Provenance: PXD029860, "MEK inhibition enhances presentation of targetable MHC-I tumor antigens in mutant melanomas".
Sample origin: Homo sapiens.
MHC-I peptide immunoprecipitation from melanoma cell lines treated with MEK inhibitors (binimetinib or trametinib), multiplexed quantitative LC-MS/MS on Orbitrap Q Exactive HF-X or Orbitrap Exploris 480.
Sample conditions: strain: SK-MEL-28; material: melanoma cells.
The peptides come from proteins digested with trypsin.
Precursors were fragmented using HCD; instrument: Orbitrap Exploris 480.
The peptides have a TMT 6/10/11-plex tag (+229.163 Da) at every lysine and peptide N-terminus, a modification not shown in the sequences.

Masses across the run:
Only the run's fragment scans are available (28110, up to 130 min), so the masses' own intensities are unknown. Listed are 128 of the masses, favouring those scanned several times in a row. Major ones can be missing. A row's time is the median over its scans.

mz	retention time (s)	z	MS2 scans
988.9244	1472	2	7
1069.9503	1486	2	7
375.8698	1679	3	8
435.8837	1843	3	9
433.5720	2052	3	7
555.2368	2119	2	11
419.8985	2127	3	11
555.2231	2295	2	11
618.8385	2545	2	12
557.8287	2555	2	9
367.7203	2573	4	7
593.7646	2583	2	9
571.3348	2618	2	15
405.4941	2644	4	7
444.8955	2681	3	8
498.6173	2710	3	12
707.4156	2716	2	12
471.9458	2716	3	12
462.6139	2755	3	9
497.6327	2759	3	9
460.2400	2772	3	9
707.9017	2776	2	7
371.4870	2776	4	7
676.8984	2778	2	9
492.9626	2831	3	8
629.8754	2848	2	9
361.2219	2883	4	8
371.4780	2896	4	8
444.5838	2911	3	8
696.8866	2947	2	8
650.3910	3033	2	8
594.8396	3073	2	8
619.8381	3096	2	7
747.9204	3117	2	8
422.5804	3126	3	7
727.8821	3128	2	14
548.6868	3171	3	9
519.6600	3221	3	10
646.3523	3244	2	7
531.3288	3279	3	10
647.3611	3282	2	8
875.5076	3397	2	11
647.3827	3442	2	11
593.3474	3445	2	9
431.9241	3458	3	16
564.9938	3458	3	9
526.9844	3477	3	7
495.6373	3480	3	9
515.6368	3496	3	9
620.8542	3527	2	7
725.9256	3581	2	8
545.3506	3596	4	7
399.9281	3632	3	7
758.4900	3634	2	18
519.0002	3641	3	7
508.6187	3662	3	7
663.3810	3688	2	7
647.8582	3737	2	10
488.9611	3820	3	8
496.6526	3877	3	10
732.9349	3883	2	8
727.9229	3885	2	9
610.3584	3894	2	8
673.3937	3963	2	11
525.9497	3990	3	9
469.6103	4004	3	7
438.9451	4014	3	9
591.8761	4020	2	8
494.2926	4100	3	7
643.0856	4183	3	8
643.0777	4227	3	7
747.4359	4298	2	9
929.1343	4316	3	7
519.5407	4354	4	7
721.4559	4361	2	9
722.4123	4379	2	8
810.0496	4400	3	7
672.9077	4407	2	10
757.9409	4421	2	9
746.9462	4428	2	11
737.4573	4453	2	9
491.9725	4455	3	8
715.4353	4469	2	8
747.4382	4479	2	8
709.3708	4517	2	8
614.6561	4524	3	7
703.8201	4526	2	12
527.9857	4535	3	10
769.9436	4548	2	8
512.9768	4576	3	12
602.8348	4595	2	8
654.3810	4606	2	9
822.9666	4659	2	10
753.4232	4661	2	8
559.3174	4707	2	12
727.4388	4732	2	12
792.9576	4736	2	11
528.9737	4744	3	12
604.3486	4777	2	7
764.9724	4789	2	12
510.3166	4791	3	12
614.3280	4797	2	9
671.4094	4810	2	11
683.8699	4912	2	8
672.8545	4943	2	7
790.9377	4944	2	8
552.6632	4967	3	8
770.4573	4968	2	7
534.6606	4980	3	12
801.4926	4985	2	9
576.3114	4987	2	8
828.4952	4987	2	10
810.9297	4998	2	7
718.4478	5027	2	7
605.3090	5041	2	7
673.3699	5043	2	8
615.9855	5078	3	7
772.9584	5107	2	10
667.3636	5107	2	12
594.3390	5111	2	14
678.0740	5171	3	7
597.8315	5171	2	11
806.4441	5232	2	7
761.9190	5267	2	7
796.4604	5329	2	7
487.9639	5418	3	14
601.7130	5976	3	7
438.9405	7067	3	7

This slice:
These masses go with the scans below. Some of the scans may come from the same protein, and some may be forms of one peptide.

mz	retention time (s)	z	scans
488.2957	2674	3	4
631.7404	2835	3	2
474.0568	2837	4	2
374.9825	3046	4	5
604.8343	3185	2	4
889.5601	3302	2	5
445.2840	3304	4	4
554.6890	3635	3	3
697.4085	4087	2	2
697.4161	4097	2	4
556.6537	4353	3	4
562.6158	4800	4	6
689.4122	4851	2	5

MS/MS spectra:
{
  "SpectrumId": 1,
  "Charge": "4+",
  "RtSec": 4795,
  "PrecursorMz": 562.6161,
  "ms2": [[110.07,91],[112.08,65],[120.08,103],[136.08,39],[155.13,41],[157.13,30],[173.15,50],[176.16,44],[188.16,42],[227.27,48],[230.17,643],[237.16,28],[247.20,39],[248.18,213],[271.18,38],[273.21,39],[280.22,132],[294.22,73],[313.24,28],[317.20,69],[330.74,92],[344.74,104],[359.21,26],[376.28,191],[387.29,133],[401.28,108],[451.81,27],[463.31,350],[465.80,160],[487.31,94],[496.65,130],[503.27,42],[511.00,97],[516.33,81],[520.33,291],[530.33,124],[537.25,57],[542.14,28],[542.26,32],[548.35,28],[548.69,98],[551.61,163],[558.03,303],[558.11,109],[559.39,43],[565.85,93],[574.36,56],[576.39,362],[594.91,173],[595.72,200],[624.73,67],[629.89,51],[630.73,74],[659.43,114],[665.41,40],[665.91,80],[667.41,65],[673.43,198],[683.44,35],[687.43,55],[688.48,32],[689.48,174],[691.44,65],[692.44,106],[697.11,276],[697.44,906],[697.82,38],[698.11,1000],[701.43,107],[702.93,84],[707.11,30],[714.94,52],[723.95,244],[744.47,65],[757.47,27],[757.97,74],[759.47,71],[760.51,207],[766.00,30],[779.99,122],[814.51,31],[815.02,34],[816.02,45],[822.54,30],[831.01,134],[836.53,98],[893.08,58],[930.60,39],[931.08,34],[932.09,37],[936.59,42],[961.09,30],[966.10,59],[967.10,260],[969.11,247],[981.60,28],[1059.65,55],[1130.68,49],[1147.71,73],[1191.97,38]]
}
Ions assigned:
230.17: cleaved tag
294.22: b1++
344.74: b2++
376.28: y1
401.28: b3++
463.31: y2
465.80: b4++
496.65: b7+++
520.33: b8+++
530.33: b5++
558.03: b9+++
558.11: prec-H2O++++
559.39: y6++
565.85: b6++
576.39: y3
594.91: y7++
595.72: b10+++
624.73: b11+++
659.43: y8++
688.48: b2
689.48: y4
714.94: y9-H2O++
723.95: y9++
744.47: b7++
760.51: y5
779.99: b8++
831.01: y11++
836.53: b9++
893.08: b10++
930.60: b4
936.59: b11++
1059.65: b5
1130.68: b6
Putative peptide: KTIEEAKAIISK
Assignment confidence: very strong, 99%
Source protein: Cilia- and flagella-associated protein 298 (CFAP298, P57076)

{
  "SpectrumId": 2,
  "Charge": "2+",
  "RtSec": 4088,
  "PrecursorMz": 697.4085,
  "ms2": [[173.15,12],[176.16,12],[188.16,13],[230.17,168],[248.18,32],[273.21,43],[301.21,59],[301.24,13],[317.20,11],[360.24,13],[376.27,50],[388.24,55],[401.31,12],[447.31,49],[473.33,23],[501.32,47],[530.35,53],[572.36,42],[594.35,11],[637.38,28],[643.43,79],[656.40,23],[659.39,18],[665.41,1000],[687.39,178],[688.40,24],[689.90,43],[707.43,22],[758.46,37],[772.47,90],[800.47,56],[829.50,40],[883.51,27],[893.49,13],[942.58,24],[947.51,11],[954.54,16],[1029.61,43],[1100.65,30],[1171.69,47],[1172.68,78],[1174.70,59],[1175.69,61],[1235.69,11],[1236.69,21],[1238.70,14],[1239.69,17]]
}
Ions assigned:
230.17: cleaved tag
273.21: a1
301.21: b1
360.24: a2
376.27: y1
388.24: b2
447.31: y2
473.33: a3
501.32: b3
530.35: y3-CH4SO
572.36: b4
594.35: y3
643.43: y4-CH4SO
659.39: a5
665.41: prec-CH4SO++
687.39: b5
688.40: prec-H2O++
707.43: y4
758.46: y5-CH4SO
772.47: a6
800.47: b6
829.50: y6-CH4SO
883.51: b7-CH4SO
893.49: y6
942.58: y7-CH4SO
947.51: b7
954.54: b8-CH4SO
1029.61: y8-CH4SO
Putative peptide: ASLADIM[+15.9949]AK
Assignment confidence: very strong, 99%
Source protein: Large ribosomal subunit protein eL24 (RPL24, P83731)

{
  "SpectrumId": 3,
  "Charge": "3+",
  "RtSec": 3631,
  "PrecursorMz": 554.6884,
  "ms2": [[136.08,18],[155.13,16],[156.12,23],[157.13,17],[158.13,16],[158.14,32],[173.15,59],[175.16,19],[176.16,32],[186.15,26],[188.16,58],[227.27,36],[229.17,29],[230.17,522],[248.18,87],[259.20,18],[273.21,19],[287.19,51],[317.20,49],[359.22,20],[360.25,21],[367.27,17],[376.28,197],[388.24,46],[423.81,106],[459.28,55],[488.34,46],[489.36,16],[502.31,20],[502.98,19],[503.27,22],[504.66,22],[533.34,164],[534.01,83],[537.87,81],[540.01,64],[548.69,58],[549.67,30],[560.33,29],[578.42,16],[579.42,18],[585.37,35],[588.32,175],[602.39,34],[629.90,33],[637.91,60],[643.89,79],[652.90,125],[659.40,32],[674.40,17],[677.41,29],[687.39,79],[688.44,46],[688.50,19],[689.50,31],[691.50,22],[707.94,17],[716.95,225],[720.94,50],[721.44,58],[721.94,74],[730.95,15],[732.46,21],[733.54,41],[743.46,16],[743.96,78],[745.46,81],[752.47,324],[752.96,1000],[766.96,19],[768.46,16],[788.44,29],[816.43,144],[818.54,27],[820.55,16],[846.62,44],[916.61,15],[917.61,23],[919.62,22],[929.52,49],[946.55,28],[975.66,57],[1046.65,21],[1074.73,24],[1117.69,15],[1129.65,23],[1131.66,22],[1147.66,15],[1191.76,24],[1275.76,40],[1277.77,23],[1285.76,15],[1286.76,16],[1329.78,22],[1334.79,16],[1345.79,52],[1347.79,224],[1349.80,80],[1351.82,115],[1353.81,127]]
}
Ions assigned:
230.17: cleaved tag
259.20: a1
287.19: b1
360.25: a2
367.27: y2++
376.28: y1
388.24: b2
423.81: y3++
459.28: b3
488.34: y4++
537.87: y5++
548.69: prec-H2O+++
560.33: a4
588.32: b4
602.39: y6++
637.91: y7++
643.89: b8++
659.40: a5
687.39: b5
688.44: y8++
733.54: y2
788.44: a6
816.43: b6
846.62: y3
929.52: b7
975.66: y4
1074.73: y5
Putative peptide: GTAEVELKK
Assignment confidence: very strong, 99%
Source protein: Pyruvate kinase PKM (PKM, P14618)

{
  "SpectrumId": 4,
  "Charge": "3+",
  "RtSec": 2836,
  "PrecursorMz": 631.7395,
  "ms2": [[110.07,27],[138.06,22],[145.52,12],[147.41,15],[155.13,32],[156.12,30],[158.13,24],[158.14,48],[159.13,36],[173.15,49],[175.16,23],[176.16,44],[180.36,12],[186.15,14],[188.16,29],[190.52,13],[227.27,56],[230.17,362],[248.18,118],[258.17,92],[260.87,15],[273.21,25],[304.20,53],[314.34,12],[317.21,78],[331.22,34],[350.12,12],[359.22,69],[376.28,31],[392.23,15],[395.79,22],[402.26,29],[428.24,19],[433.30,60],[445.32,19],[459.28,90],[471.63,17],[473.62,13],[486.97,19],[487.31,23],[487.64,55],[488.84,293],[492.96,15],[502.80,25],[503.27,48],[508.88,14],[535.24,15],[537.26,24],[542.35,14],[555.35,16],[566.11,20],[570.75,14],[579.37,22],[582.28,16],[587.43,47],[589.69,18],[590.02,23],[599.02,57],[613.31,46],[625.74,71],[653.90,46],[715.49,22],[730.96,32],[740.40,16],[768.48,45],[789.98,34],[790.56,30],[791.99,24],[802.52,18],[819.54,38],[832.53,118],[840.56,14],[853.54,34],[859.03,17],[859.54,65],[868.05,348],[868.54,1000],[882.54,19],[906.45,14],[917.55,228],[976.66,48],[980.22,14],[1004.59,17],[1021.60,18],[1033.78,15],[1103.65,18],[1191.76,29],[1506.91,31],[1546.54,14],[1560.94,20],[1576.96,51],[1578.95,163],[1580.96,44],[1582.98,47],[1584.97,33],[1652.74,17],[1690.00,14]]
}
Ions assigned:
230.17: cleaved tag
376.28: y1
395.79: y3++
433.30: y2
445.32: y4++
459.28: b4++
488.84: y5++
502.80: b5++
587.43: b1
625.74: prec-H2O+++
653.90: y8++
715.49: b2
730.96: b7++
790.56: y3
802.52: b3
917.55: b4
976.66: y5
1004.59: b5
1103.65: b6
Putative peptide: KQSDSVKGK
Assignment confidence: very strong, 99%
Source protein: Small EDRK-rich factor 2 (SERF2, P84101)

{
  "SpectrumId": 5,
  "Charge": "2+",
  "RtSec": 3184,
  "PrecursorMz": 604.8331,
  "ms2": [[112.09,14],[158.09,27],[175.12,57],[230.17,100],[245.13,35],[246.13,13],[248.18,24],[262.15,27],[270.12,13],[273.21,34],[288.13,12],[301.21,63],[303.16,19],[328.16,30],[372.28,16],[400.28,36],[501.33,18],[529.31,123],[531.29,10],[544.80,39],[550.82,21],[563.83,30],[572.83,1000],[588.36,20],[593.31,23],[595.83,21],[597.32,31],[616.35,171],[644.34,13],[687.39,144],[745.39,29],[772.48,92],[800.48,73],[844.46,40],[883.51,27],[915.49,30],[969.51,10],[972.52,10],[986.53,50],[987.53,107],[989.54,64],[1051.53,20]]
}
Ions assigned:
112.09: imm(R-NH3)
158.09: y1-NH3
175.12: y1
230.17: cleaved tag
245.13: y2-NH3
262.15: y2
273.21: a1
301.21: b1
372.28: a2
400.28: b2
501.33: b3
529.31: y5-CH4SO
572.83: prec-CH4SO++
588.36: a4
593.31: y5
595.83: prec-H2O++
616.35: b4
644.34: y6-CH4SO
687.39: b5
745.39: y7-CH4SO
772.48: a6
800.48: b6
844.46: y8-CH4SO
883.51: b7-CH4SO
Putative peptide: AVTDAIM[+15.9949]SR
Assignment confidence: very strong, 99%
Source protein: E3 ubiquitin-protein ligase synoviolin (SYVN1, Q86TM6)

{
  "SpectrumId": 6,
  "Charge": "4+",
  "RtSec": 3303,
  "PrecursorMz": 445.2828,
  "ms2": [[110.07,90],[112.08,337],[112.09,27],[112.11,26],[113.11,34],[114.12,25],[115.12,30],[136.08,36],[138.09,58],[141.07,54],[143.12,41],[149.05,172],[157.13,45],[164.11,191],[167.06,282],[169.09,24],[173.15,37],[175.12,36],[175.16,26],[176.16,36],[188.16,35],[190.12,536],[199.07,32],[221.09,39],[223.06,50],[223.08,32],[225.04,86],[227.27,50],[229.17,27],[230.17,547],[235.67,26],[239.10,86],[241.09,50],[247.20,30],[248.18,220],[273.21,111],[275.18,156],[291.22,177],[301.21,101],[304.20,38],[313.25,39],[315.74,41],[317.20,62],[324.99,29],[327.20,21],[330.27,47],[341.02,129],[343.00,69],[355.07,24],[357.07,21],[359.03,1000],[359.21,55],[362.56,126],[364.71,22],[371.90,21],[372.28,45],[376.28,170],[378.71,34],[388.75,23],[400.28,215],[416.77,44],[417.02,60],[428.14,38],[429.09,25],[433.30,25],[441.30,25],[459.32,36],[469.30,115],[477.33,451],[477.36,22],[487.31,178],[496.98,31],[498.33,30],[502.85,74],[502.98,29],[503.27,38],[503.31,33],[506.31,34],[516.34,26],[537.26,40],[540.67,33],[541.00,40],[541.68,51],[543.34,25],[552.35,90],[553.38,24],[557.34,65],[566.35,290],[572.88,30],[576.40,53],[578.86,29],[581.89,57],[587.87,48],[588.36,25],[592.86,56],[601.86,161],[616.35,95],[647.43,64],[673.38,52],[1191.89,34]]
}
Ions assigned:
230.17: cleaved tag
273.21: a1
301.21: b1
372.28: a2
376.28: y1
400.28: b2
459.32: a3
469.30: b3-H2O
477.33: y2
487.31: b3
498.33: int(GTK-H2O)
502.85: y5++
516.34: int(GTK)
553.38: y6++
557.34: b7-H2O++
566.35: b7++
572.88: y7-H2O++
576.40: y3
581.89: y7++
588.36: a4
592.86: b8-H2O++
601.86: b8++
616.35: b4
647.43: y4
673.38: b5
Putative peptide: AVSEGTKAVTK
Assignment confidence: very strong, 99%
Source protein: Histone H2B type 3-B (H2BC26, Q8N257) (or a close relative)

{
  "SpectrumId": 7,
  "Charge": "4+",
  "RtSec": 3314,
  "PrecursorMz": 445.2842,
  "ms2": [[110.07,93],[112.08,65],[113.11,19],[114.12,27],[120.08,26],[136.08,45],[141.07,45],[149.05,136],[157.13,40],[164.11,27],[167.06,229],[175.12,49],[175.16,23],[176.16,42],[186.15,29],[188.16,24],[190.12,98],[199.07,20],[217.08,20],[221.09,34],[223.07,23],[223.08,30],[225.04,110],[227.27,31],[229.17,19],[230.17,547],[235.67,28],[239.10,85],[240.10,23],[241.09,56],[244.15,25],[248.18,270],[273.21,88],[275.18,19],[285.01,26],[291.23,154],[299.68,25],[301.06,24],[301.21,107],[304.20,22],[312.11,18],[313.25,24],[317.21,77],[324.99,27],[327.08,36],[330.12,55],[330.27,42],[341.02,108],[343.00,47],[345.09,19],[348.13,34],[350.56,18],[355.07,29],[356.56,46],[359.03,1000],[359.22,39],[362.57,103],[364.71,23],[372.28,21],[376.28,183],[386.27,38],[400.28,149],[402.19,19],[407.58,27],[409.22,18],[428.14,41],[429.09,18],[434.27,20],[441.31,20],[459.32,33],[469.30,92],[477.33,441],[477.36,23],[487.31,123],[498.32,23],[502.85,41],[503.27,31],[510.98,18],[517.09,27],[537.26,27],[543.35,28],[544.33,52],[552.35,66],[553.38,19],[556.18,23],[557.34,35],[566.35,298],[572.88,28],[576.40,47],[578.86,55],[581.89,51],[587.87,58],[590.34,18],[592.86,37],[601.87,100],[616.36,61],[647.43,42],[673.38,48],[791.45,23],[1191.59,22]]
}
The same precursor as scan 6 and at about the same time. The peaks in common include that scan's b8++, y1, y2, y3, y4, y5++, y6++ and y7++.
Ions assigned:
230.17: cleaved tag
273.21: a1
301.21: b1
372.28: a2
376.28: y1
400.28: b2
459.32: a3
469.30: b3-H2O
477.33: y2
487.31: b3
502.85: y5++
553.38: y6++
557.34: b7-H2O++
566.35: b7++
572.88: y7-H2O++
576.40: y3
581.89: y7++
592.86: b8-H2O++
601.87: b8++
616.36: b4
647.43: y4
673.38: b5
Putative peptide: AVSEGTKAVTK
Assignment confidence: very strong, 99%
Source protein: Histone H2B type 3-B (H2BC26, Q8N257) (or a close relative)

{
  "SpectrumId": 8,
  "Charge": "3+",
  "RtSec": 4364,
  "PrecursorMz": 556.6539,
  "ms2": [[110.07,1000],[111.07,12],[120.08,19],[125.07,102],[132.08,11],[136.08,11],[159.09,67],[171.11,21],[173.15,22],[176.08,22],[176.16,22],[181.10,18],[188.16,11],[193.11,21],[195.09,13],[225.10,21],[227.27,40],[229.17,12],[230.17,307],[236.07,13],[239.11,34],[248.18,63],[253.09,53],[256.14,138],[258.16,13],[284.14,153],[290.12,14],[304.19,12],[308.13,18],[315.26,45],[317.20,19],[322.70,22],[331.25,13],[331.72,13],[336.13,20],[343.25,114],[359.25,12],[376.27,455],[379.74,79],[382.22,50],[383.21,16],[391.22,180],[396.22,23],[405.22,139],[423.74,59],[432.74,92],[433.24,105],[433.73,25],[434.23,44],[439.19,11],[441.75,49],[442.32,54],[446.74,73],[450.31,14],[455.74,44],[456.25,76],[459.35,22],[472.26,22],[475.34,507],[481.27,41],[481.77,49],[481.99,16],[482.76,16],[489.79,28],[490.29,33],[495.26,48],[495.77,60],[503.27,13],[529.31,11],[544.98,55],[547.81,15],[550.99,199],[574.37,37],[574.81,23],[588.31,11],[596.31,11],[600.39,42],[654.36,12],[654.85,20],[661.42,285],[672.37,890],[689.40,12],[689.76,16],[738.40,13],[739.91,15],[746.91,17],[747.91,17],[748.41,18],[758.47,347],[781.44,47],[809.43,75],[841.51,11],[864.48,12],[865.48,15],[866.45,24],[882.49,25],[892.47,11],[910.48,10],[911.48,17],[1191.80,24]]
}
Ions assigned:
110.07: imm(H)
159.09: imm(W)
225.10: int(DH-CO)
230.17: cleaved tag
239.11: int(HT)
253.09: int(DH)
256.14: int(PW-CO)
284.14: int(PW)
315.26: a1
322.70: y3-NH3++
343.25: b1
359.25: y1-NH3
376.27: y1
379.74: y4++
383.21: int(PWV)
396.22: b5-H2O++
405.22: b5++
442.32: b2
446.74: b6-H2O++
455.74: b6++
475.34: y2
489.79: y6-H2O++
490.29: y6-H2O++ isotope
495.26: b7-H2O++
588.31: b8-H2O++
654.36: b4-H2O
661.42: y3
672.37: b4
758.47: y4
781.44: a5
809.43: b5
841.51: y5-H2O
882.49: a6
892.47: b6-H2O
910.48: b6
Putative peptide: IVDDHTPWVK
Assignment confidence: very strong, 99%
Source protein: Putative lipid scramblase CLPTM1 (CLPTM1, O96005)

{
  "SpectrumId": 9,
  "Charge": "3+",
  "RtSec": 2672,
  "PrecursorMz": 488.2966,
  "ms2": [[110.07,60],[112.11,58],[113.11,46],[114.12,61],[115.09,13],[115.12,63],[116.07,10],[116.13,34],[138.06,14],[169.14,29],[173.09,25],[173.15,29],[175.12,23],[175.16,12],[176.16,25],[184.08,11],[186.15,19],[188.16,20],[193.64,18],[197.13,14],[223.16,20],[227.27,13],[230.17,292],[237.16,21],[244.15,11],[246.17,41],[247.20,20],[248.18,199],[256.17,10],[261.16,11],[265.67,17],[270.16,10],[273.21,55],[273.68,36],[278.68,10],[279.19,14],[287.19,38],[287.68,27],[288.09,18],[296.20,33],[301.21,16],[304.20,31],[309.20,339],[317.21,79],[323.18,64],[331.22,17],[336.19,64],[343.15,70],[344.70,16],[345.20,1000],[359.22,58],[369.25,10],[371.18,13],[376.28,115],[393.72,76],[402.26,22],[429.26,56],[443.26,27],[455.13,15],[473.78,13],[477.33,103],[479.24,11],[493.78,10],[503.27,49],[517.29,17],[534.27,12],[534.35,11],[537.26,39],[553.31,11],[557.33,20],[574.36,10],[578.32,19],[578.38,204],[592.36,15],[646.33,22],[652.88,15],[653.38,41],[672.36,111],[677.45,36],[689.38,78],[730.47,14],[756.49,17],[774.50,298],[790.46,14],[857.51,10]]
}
Ions assigned:
169.14: int(PV-CO)
193.64: b1++
197.13: int(PV)
230.17: cleaved tag
237.16: b2++
278.68: b3-H2O++
287.68: b3++
336.19: b4-H2O++
345.20: b4++
376.28: y1
393.72: b5++
443.26: b6++
477.33: y2
493.78: b7++
557.33: b3-NH3
574.36: b3
578.38: y3
672.36: b4-NH3
677.45: y4
689.38: b4
756.49: y5-H2O
774.50: y5
Putative peptide: RSTDPVTTK
Assignment confidence: very strong, 99%
Source protein: Protein PRRC2C (PRRC2C, Q9Y520)

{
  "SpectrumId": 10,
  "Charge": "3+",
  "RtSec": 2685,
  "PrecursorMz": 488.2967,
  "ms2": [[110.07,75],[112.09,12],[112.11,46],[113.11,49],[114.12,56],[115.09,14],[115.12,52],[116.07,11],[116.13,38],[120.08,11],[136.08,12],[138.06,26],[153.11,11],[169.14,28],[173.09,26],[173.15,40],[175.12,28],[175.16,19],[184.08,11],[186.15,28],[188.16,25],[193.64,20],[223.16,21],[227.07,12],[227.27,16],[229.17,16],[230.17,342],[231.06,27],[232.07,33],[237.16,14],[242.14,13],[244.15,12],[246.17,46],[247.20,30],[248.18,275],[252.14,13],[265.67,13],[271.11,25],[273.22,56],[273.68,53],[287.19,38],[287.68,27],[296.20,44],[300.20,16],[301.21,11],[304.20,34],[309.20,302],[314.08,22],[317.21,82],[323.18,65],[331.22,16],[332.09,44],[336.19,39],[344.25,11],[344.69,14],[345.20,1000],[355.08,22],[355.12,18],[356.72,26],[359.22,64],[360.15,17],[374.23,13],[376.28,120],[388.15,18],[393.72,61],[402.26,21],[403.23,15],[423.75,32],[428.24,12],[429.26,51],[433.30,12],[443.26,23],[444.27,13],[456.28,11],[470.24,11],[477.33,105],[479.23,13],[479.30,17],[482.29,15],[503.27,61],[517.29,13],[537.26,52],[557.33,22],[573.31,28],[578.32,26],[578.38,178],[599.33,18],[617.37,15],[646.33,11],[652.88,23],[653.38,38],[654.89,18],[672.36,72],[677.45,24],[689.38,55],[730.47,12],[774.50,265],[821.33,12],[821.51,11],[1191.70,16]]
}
The same precursor as scan 9 and at about the same time. Shared peaks include that scan's b4++, b5++, b6++, y1, y2, y3, y4 and y5.
Ions assigned:
112.09: imm(R-NH3)
193.64: b1++
230.17: cleaved tag
237.16: b2++
287.68: b3++
336.19: b4-H2O++
345.20: b4++
376.28: y1
393.72: b5++
443.26: b6++
456.28: b2-NH3
477.33: y2
482.29: prec-H2O+++
557.33: b3-NH3
578.38: y3
672.36: b4-NH3
677.45: y4
689.38: b4
774.50: y5
Putative peptide: RSTDPVTTK
Assignment confidence: very strong, 99%
Source protein: Protein PRRC2C (PRRC2C, Q9Y520)

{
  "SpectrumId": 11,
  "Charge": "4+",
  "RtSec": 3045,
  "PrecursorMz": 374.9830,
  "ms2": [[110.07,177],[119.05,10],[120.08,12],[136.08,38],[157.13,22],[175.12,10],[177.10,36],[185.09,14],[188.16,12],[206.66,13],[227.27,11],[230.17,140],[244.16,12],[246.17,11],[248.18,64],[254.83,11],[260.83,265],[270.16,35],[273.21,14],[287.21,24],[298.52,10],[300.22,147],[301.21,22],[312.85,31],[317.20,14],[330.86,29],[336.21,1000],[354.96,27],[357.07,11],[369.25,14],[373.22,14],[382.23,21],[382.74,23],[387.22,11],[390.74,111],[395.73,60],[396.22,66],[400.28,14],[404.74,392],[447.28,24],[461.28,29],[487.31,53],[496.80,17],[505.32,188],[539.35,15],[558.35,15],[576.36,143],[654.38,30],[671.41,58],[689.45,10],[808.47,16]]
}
Ions assigned:
110.07: imm(H)
230.17: cleaved tag
244.16: y2-H2O++
270.16: b5+++
336.21: b4++
395.73: b5-H2O++
396.22: b5-NH3++
404.74: b5++
461.28: b6++
487.31: y2-H2O
496.80: b7++
505.32: y2
539.35: b3-NH3
558.35: y3-H2O
576.36: y3
654.38: b4-NH3
671.41: b4
689.45: y4
808.47: b5
Putative peptide: RLGDHLAEK
Assignment confidence: strong, 95%
Source protein: Protein virilizer homolog (VIRMA, Q69YN4)

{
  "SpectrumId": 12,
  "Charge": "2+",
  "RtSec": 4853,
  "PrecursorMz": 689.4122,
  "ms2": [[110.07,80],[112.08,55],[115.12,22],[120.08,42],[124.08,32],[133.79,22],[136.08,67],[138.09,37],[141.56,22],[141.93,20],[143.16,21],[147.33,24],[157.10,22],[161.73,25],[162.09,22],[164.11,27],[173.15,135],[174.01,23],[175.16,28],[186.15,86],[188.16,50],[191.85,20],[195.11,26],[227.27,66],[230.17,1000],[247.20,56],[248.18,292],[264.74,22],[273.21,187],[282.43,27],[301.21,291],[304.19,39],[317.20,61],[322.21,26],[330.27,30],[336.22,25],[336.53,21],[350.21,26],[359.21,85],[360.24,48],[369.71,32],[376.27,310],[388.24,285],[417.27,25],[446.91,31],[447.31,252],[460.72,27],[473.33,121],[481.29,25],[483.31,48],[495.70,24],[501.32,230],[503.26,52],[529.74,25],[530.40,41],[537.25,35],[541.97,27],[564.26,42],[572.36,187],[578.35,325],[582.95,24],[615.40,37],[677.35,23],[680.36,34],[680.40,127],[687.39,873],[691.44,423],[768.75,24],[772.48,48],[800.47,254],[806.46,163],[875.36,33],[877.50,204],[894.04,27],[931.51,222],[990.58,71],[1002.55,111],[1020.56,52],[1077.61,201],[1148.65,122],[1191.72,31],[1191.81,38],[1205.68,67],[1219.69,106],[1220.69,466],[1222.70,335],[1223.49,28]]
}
Compared with scan 2, the neutral mass is about 15.99 Da lighter. Shared peaks include that scan's b1, b2, b3, b4, b5, b6, y1 and y2. Moved by the same mass: that scan's b7 to 931.51, y3 to 578.35, y4 to 691.44, y6 to 877.50.
Ions assigned:
230.17: cleaved tag
273.21: a1
301.21: b1
360.24: a2
376.27: y1
388.24: b2
447.31: y2
473.33: a3
483.31: b3-H2O
501.32: b3
572.36: b4
578.35: y3
680.40: prec-H2O++
687.39: b5
691.44: y4
772.48: a6
800.47: b6
806.46: y5
877.50: y6
931.51: b7
990.58: y7
1002.55: b8
1077.61: y8
Putative peptide: ASLADIMAK
Assignment confidence: very strong, 99%
Source protein: Large ribosomal subunit protein eL24 (RPL24, P83731)

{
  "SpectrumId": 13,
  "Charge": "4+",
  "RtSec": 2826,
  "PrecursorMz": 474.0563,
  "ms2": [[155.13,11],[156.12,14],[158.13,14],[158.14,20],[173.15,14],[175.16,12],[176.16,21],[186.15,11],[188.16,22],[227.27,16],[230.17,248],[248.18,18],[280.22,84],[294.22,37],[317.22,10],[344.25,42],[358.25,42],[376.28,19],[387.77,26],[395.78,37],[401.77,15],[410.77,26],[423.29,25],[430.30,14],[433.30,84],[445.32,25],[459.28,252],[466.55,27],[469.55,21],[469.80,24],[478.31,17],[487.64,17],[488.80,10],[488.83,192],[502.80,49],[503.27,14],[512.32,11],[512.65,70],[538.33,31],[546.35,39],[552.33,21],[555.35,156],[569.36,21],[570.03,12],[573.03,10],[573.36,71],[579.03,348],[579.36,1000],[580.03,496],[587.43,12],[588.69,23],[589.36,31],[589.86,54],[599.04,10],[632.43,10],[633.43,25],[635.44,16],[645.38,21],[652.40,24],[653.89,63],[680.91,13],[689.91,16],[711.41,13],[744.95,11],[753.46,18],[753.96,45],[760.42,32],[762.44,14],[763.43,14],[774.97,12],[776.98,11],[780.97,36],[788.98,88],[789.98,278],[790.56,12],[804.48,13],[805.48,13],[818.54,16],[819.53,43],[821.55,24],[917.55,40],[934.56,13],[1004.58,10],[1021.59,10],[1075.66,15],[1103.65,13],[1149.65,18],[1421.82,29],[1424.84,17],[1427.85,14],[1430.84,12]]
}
The same neutral mass as scan 4, in a different charge state and at about the same time. Recurring here: scan 4's b6, y1, y2, y3, y3++, y4++, y5++ and y8++.
Ions assigned:
230.17: cleaved tag
294.22: b1++
358.25: b2++
376.28: y1
395.78: y3++
401.77: b3++
433.30: y2
445.32: y4++
459.28: b4++
469.55: prec-H2O++++
469.80: prec-NH3++++
487.64: b7+++
488.83: y5++
502.80: b5++
546.35: y6++
552.33: b6++
587.43: b1
589.86: y7++
645.38: y8-NH3++
653.89: y8++
790.56: y3
917.55: b4
1004.58: b5
1075.66: a6
1103.65: b6
Putative peptide: KQSDSVKGK
Assignment confidence: very strong, 99%
Source protein: Small EDRK-rich factor 2 (SERF2, P84101)

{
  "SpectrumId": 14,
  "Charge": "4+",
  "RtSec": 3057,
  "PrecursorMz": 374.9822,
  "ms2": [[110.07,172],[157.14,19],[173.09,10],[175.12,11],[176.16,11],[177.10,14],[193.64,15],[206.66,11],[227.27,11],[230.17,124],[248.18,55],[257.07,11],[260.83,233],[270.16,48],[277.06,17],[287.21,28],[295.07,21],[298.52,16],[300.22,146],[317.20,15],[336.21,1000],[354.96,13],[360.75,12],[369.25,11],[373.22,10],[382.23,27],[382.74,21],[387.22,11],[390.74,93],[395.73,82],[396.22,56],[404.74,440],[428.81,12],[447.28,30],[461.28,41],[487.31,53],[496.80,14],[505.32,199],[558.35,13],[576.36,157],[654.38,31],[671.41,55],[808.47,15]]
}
Same precursor as scan 11 and at about the same time. Shared peaks include scan 11's b4++, b5, b5++, b5+++, b6++, b7++, y2 and y3.
Ions assigned:
110.07: imm(H)
193.64: b1++
230.17: cleaved tag
270.16: b5+++
336.21: b4++
395.73: b5-H2O++
396.22: b5-NH3++
404.74: b5++
461.28: b6++
487.31: y2-H2O
496.80: b7++
505.32: y2
558.35: y3-H2O
576.36: y3
654.38: b4-NH3
671.41: b4
808.47: b5
Putative peptide: RLGDHLAEK
Assignment confidence: strong, 95%
Source protein: Protein virilizer homolog (VIRMA, Q69YN4)

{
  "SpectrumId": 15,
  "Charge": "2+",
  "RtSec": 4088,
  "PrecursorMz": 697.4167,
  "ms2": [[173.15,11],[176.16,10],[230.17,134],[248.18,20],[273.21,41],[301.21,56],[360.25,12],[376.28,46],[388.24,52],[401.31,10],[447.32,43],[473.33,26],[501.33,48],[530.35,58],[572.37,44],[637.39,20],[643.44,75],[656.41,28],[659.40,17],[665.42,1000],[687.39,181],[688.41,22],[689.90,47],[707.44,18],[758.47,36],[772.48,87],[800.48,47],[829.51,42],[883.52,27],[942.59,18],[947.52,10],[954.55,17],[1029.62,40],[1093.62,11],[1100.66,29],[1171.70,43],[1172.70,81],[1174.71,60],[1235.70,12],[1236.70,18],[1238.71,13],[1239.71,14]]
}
The same precursor as scan 2 and at about the same time. Shared peaks include scan 2's b3, b4, b5, b6, b7, y1, y2 and y4.
Ions assigned:
230.17: cleaved tag
273.21: a1
301.21: b1
360.25: a2
376.28: y1
388.24: b2
447.32: y2
473.33: a3
501.33: b3
530.35: y3-CH4SO
572.37: b4
643.44: y4-CH4SO
659.40: a5
665.42: prec-CH4SO++
687.39: b5
688.41: prec-H2O++
707.44: y4
758.47: y5-CH4SO
772.48: a6
800.48: b6
829.51: y6-CH4SO
883.52: b7-CH4SO
942.59: y7-CH4SO
947.52: b7
954.55: b8-CH4SO
1029.62: y8-CH4SO
1093.62: y8
Putative peptide: ASLADIM[+15.9949]AK
Assignment confidence: very strong, 99%
Source protein: Large ribosomal subunit protein eL24 (RPL24, P83731)

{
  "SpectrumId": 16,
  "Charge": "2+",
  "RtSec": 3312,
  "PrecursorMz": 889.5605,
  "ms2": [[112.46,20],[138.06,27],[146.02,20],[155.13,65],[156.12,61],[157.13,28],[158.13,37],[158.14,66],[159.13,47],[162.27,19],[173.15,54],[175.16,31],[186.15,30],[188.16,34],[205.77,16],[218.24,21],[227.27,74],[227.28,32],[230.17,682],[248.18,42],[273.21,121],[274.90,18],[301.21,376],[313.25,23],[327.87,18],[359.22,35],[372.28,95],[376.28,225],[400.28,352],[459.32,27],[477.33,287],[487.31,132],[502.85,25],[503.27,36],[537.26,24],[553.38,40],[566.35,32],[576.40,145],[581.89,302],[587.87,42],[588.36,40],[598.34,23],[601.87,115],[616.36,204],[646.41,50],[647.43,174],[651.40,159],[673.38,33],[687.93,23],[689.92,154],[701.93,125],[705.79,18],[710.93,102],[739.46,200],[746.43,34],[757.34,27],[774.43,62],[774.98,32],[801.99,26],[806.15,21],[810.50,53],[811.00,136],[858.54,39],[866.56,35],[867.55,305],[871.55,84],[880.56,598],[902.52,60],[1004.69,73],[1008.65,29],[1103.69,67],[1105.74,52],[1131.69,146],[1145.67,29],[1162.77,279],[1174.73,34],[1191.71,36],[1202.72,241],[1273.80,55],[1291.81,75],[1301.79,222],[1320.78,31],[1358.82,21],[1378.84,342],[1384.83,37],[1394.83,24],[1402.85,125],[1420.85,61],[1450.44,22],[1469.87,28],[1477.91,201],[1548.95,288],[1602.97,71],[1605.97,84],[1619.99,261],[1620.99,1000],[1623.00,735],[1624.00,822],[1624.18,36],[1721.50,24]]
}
The same neutral mass as scan 7, at another charge and at about the same time. Recurring here: scan 7's b8++, y1, y2, y3, y4, y5++, y6++ and y7++.
Ions assigned:
230.17: cleaved tag
273.21: a1
301.21: b1
372.28: a2
376.28: y1
400.28: b2
459.32: a3
477.33: y2
487.31: b3
502.85: y5++
553.38: y6++
566.35: b7++
576.40: y3
581.89: y7++
588.36: a4
598.34: b4-H2O
601.87: b8++
616.36: b4
646.41: y8++
647.43: y4
651.40: b9++
673.38: b5
689.92: y9++
701.93: b10++
739.46: y10++
746.43: a6
774.43: b6
880.56: prec-H2O++
1004.69: y5
1103.69: a7
1105.74: y6
1131.69: b7
1162.77: y7
1174.73: a8
1202.72: b8
1273.80: y8-H2O
1291.81: y8
1301.79: b9
1378.84: y9
1384.83: b10-H2O
1402.85: b10
1477.91: y10
Putative peptide: AVSEGTKAVTK
Assignment confidence: very strong, 99%
Source protein: Histone H2B type 3-B (H2BC26, Q8N257) (or a close relative)

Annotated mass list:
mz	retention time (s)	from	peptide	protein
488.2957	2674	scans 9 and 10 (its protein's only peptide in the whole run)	RSTDPVTTK	PRRC2C (rests on one peptide)
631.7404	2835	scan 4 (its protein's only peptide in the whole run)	KQSDSVKGK	SERF2 (rests on one peptide)
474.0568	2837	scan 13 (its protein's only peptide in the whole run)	KQSDSVKGK	SERF2 (rests on one peptide)
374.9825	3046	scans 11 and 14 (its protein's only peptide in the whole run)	RLGDHLAEK	VIRMA (rests on one peptide)
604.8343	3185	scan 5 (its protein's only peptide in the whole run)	AVTDAIM[+15.9949]SR	SYVN1 (rests on one peptide)
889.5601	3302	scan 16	AVSEGTKAVTK	H2BC26 (or a close relative)
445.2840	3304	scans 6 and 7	AVSEGTKAVTK	H2BC26 (or a close relative)
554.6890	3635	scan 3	GTAEVELKK	PKM
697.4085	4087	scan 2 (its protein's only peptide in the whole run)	ASLADIM[+15.9949]AK	RPL24 (rests on one peptide)
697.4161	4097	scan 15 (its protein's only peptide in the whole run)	ASLADIM[+15.9949]AK	RPL24 (rests on one peptide)
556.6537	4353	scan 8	IVDDHTPWVK	CLPTM1
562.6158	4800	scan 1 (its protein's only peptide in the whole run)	KTIEEAKAIISK	CFAP298 (rests on one peptide)
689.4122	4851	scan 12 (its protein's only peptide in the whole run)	ASLADIMAK	RPL24 (rests on one peptide)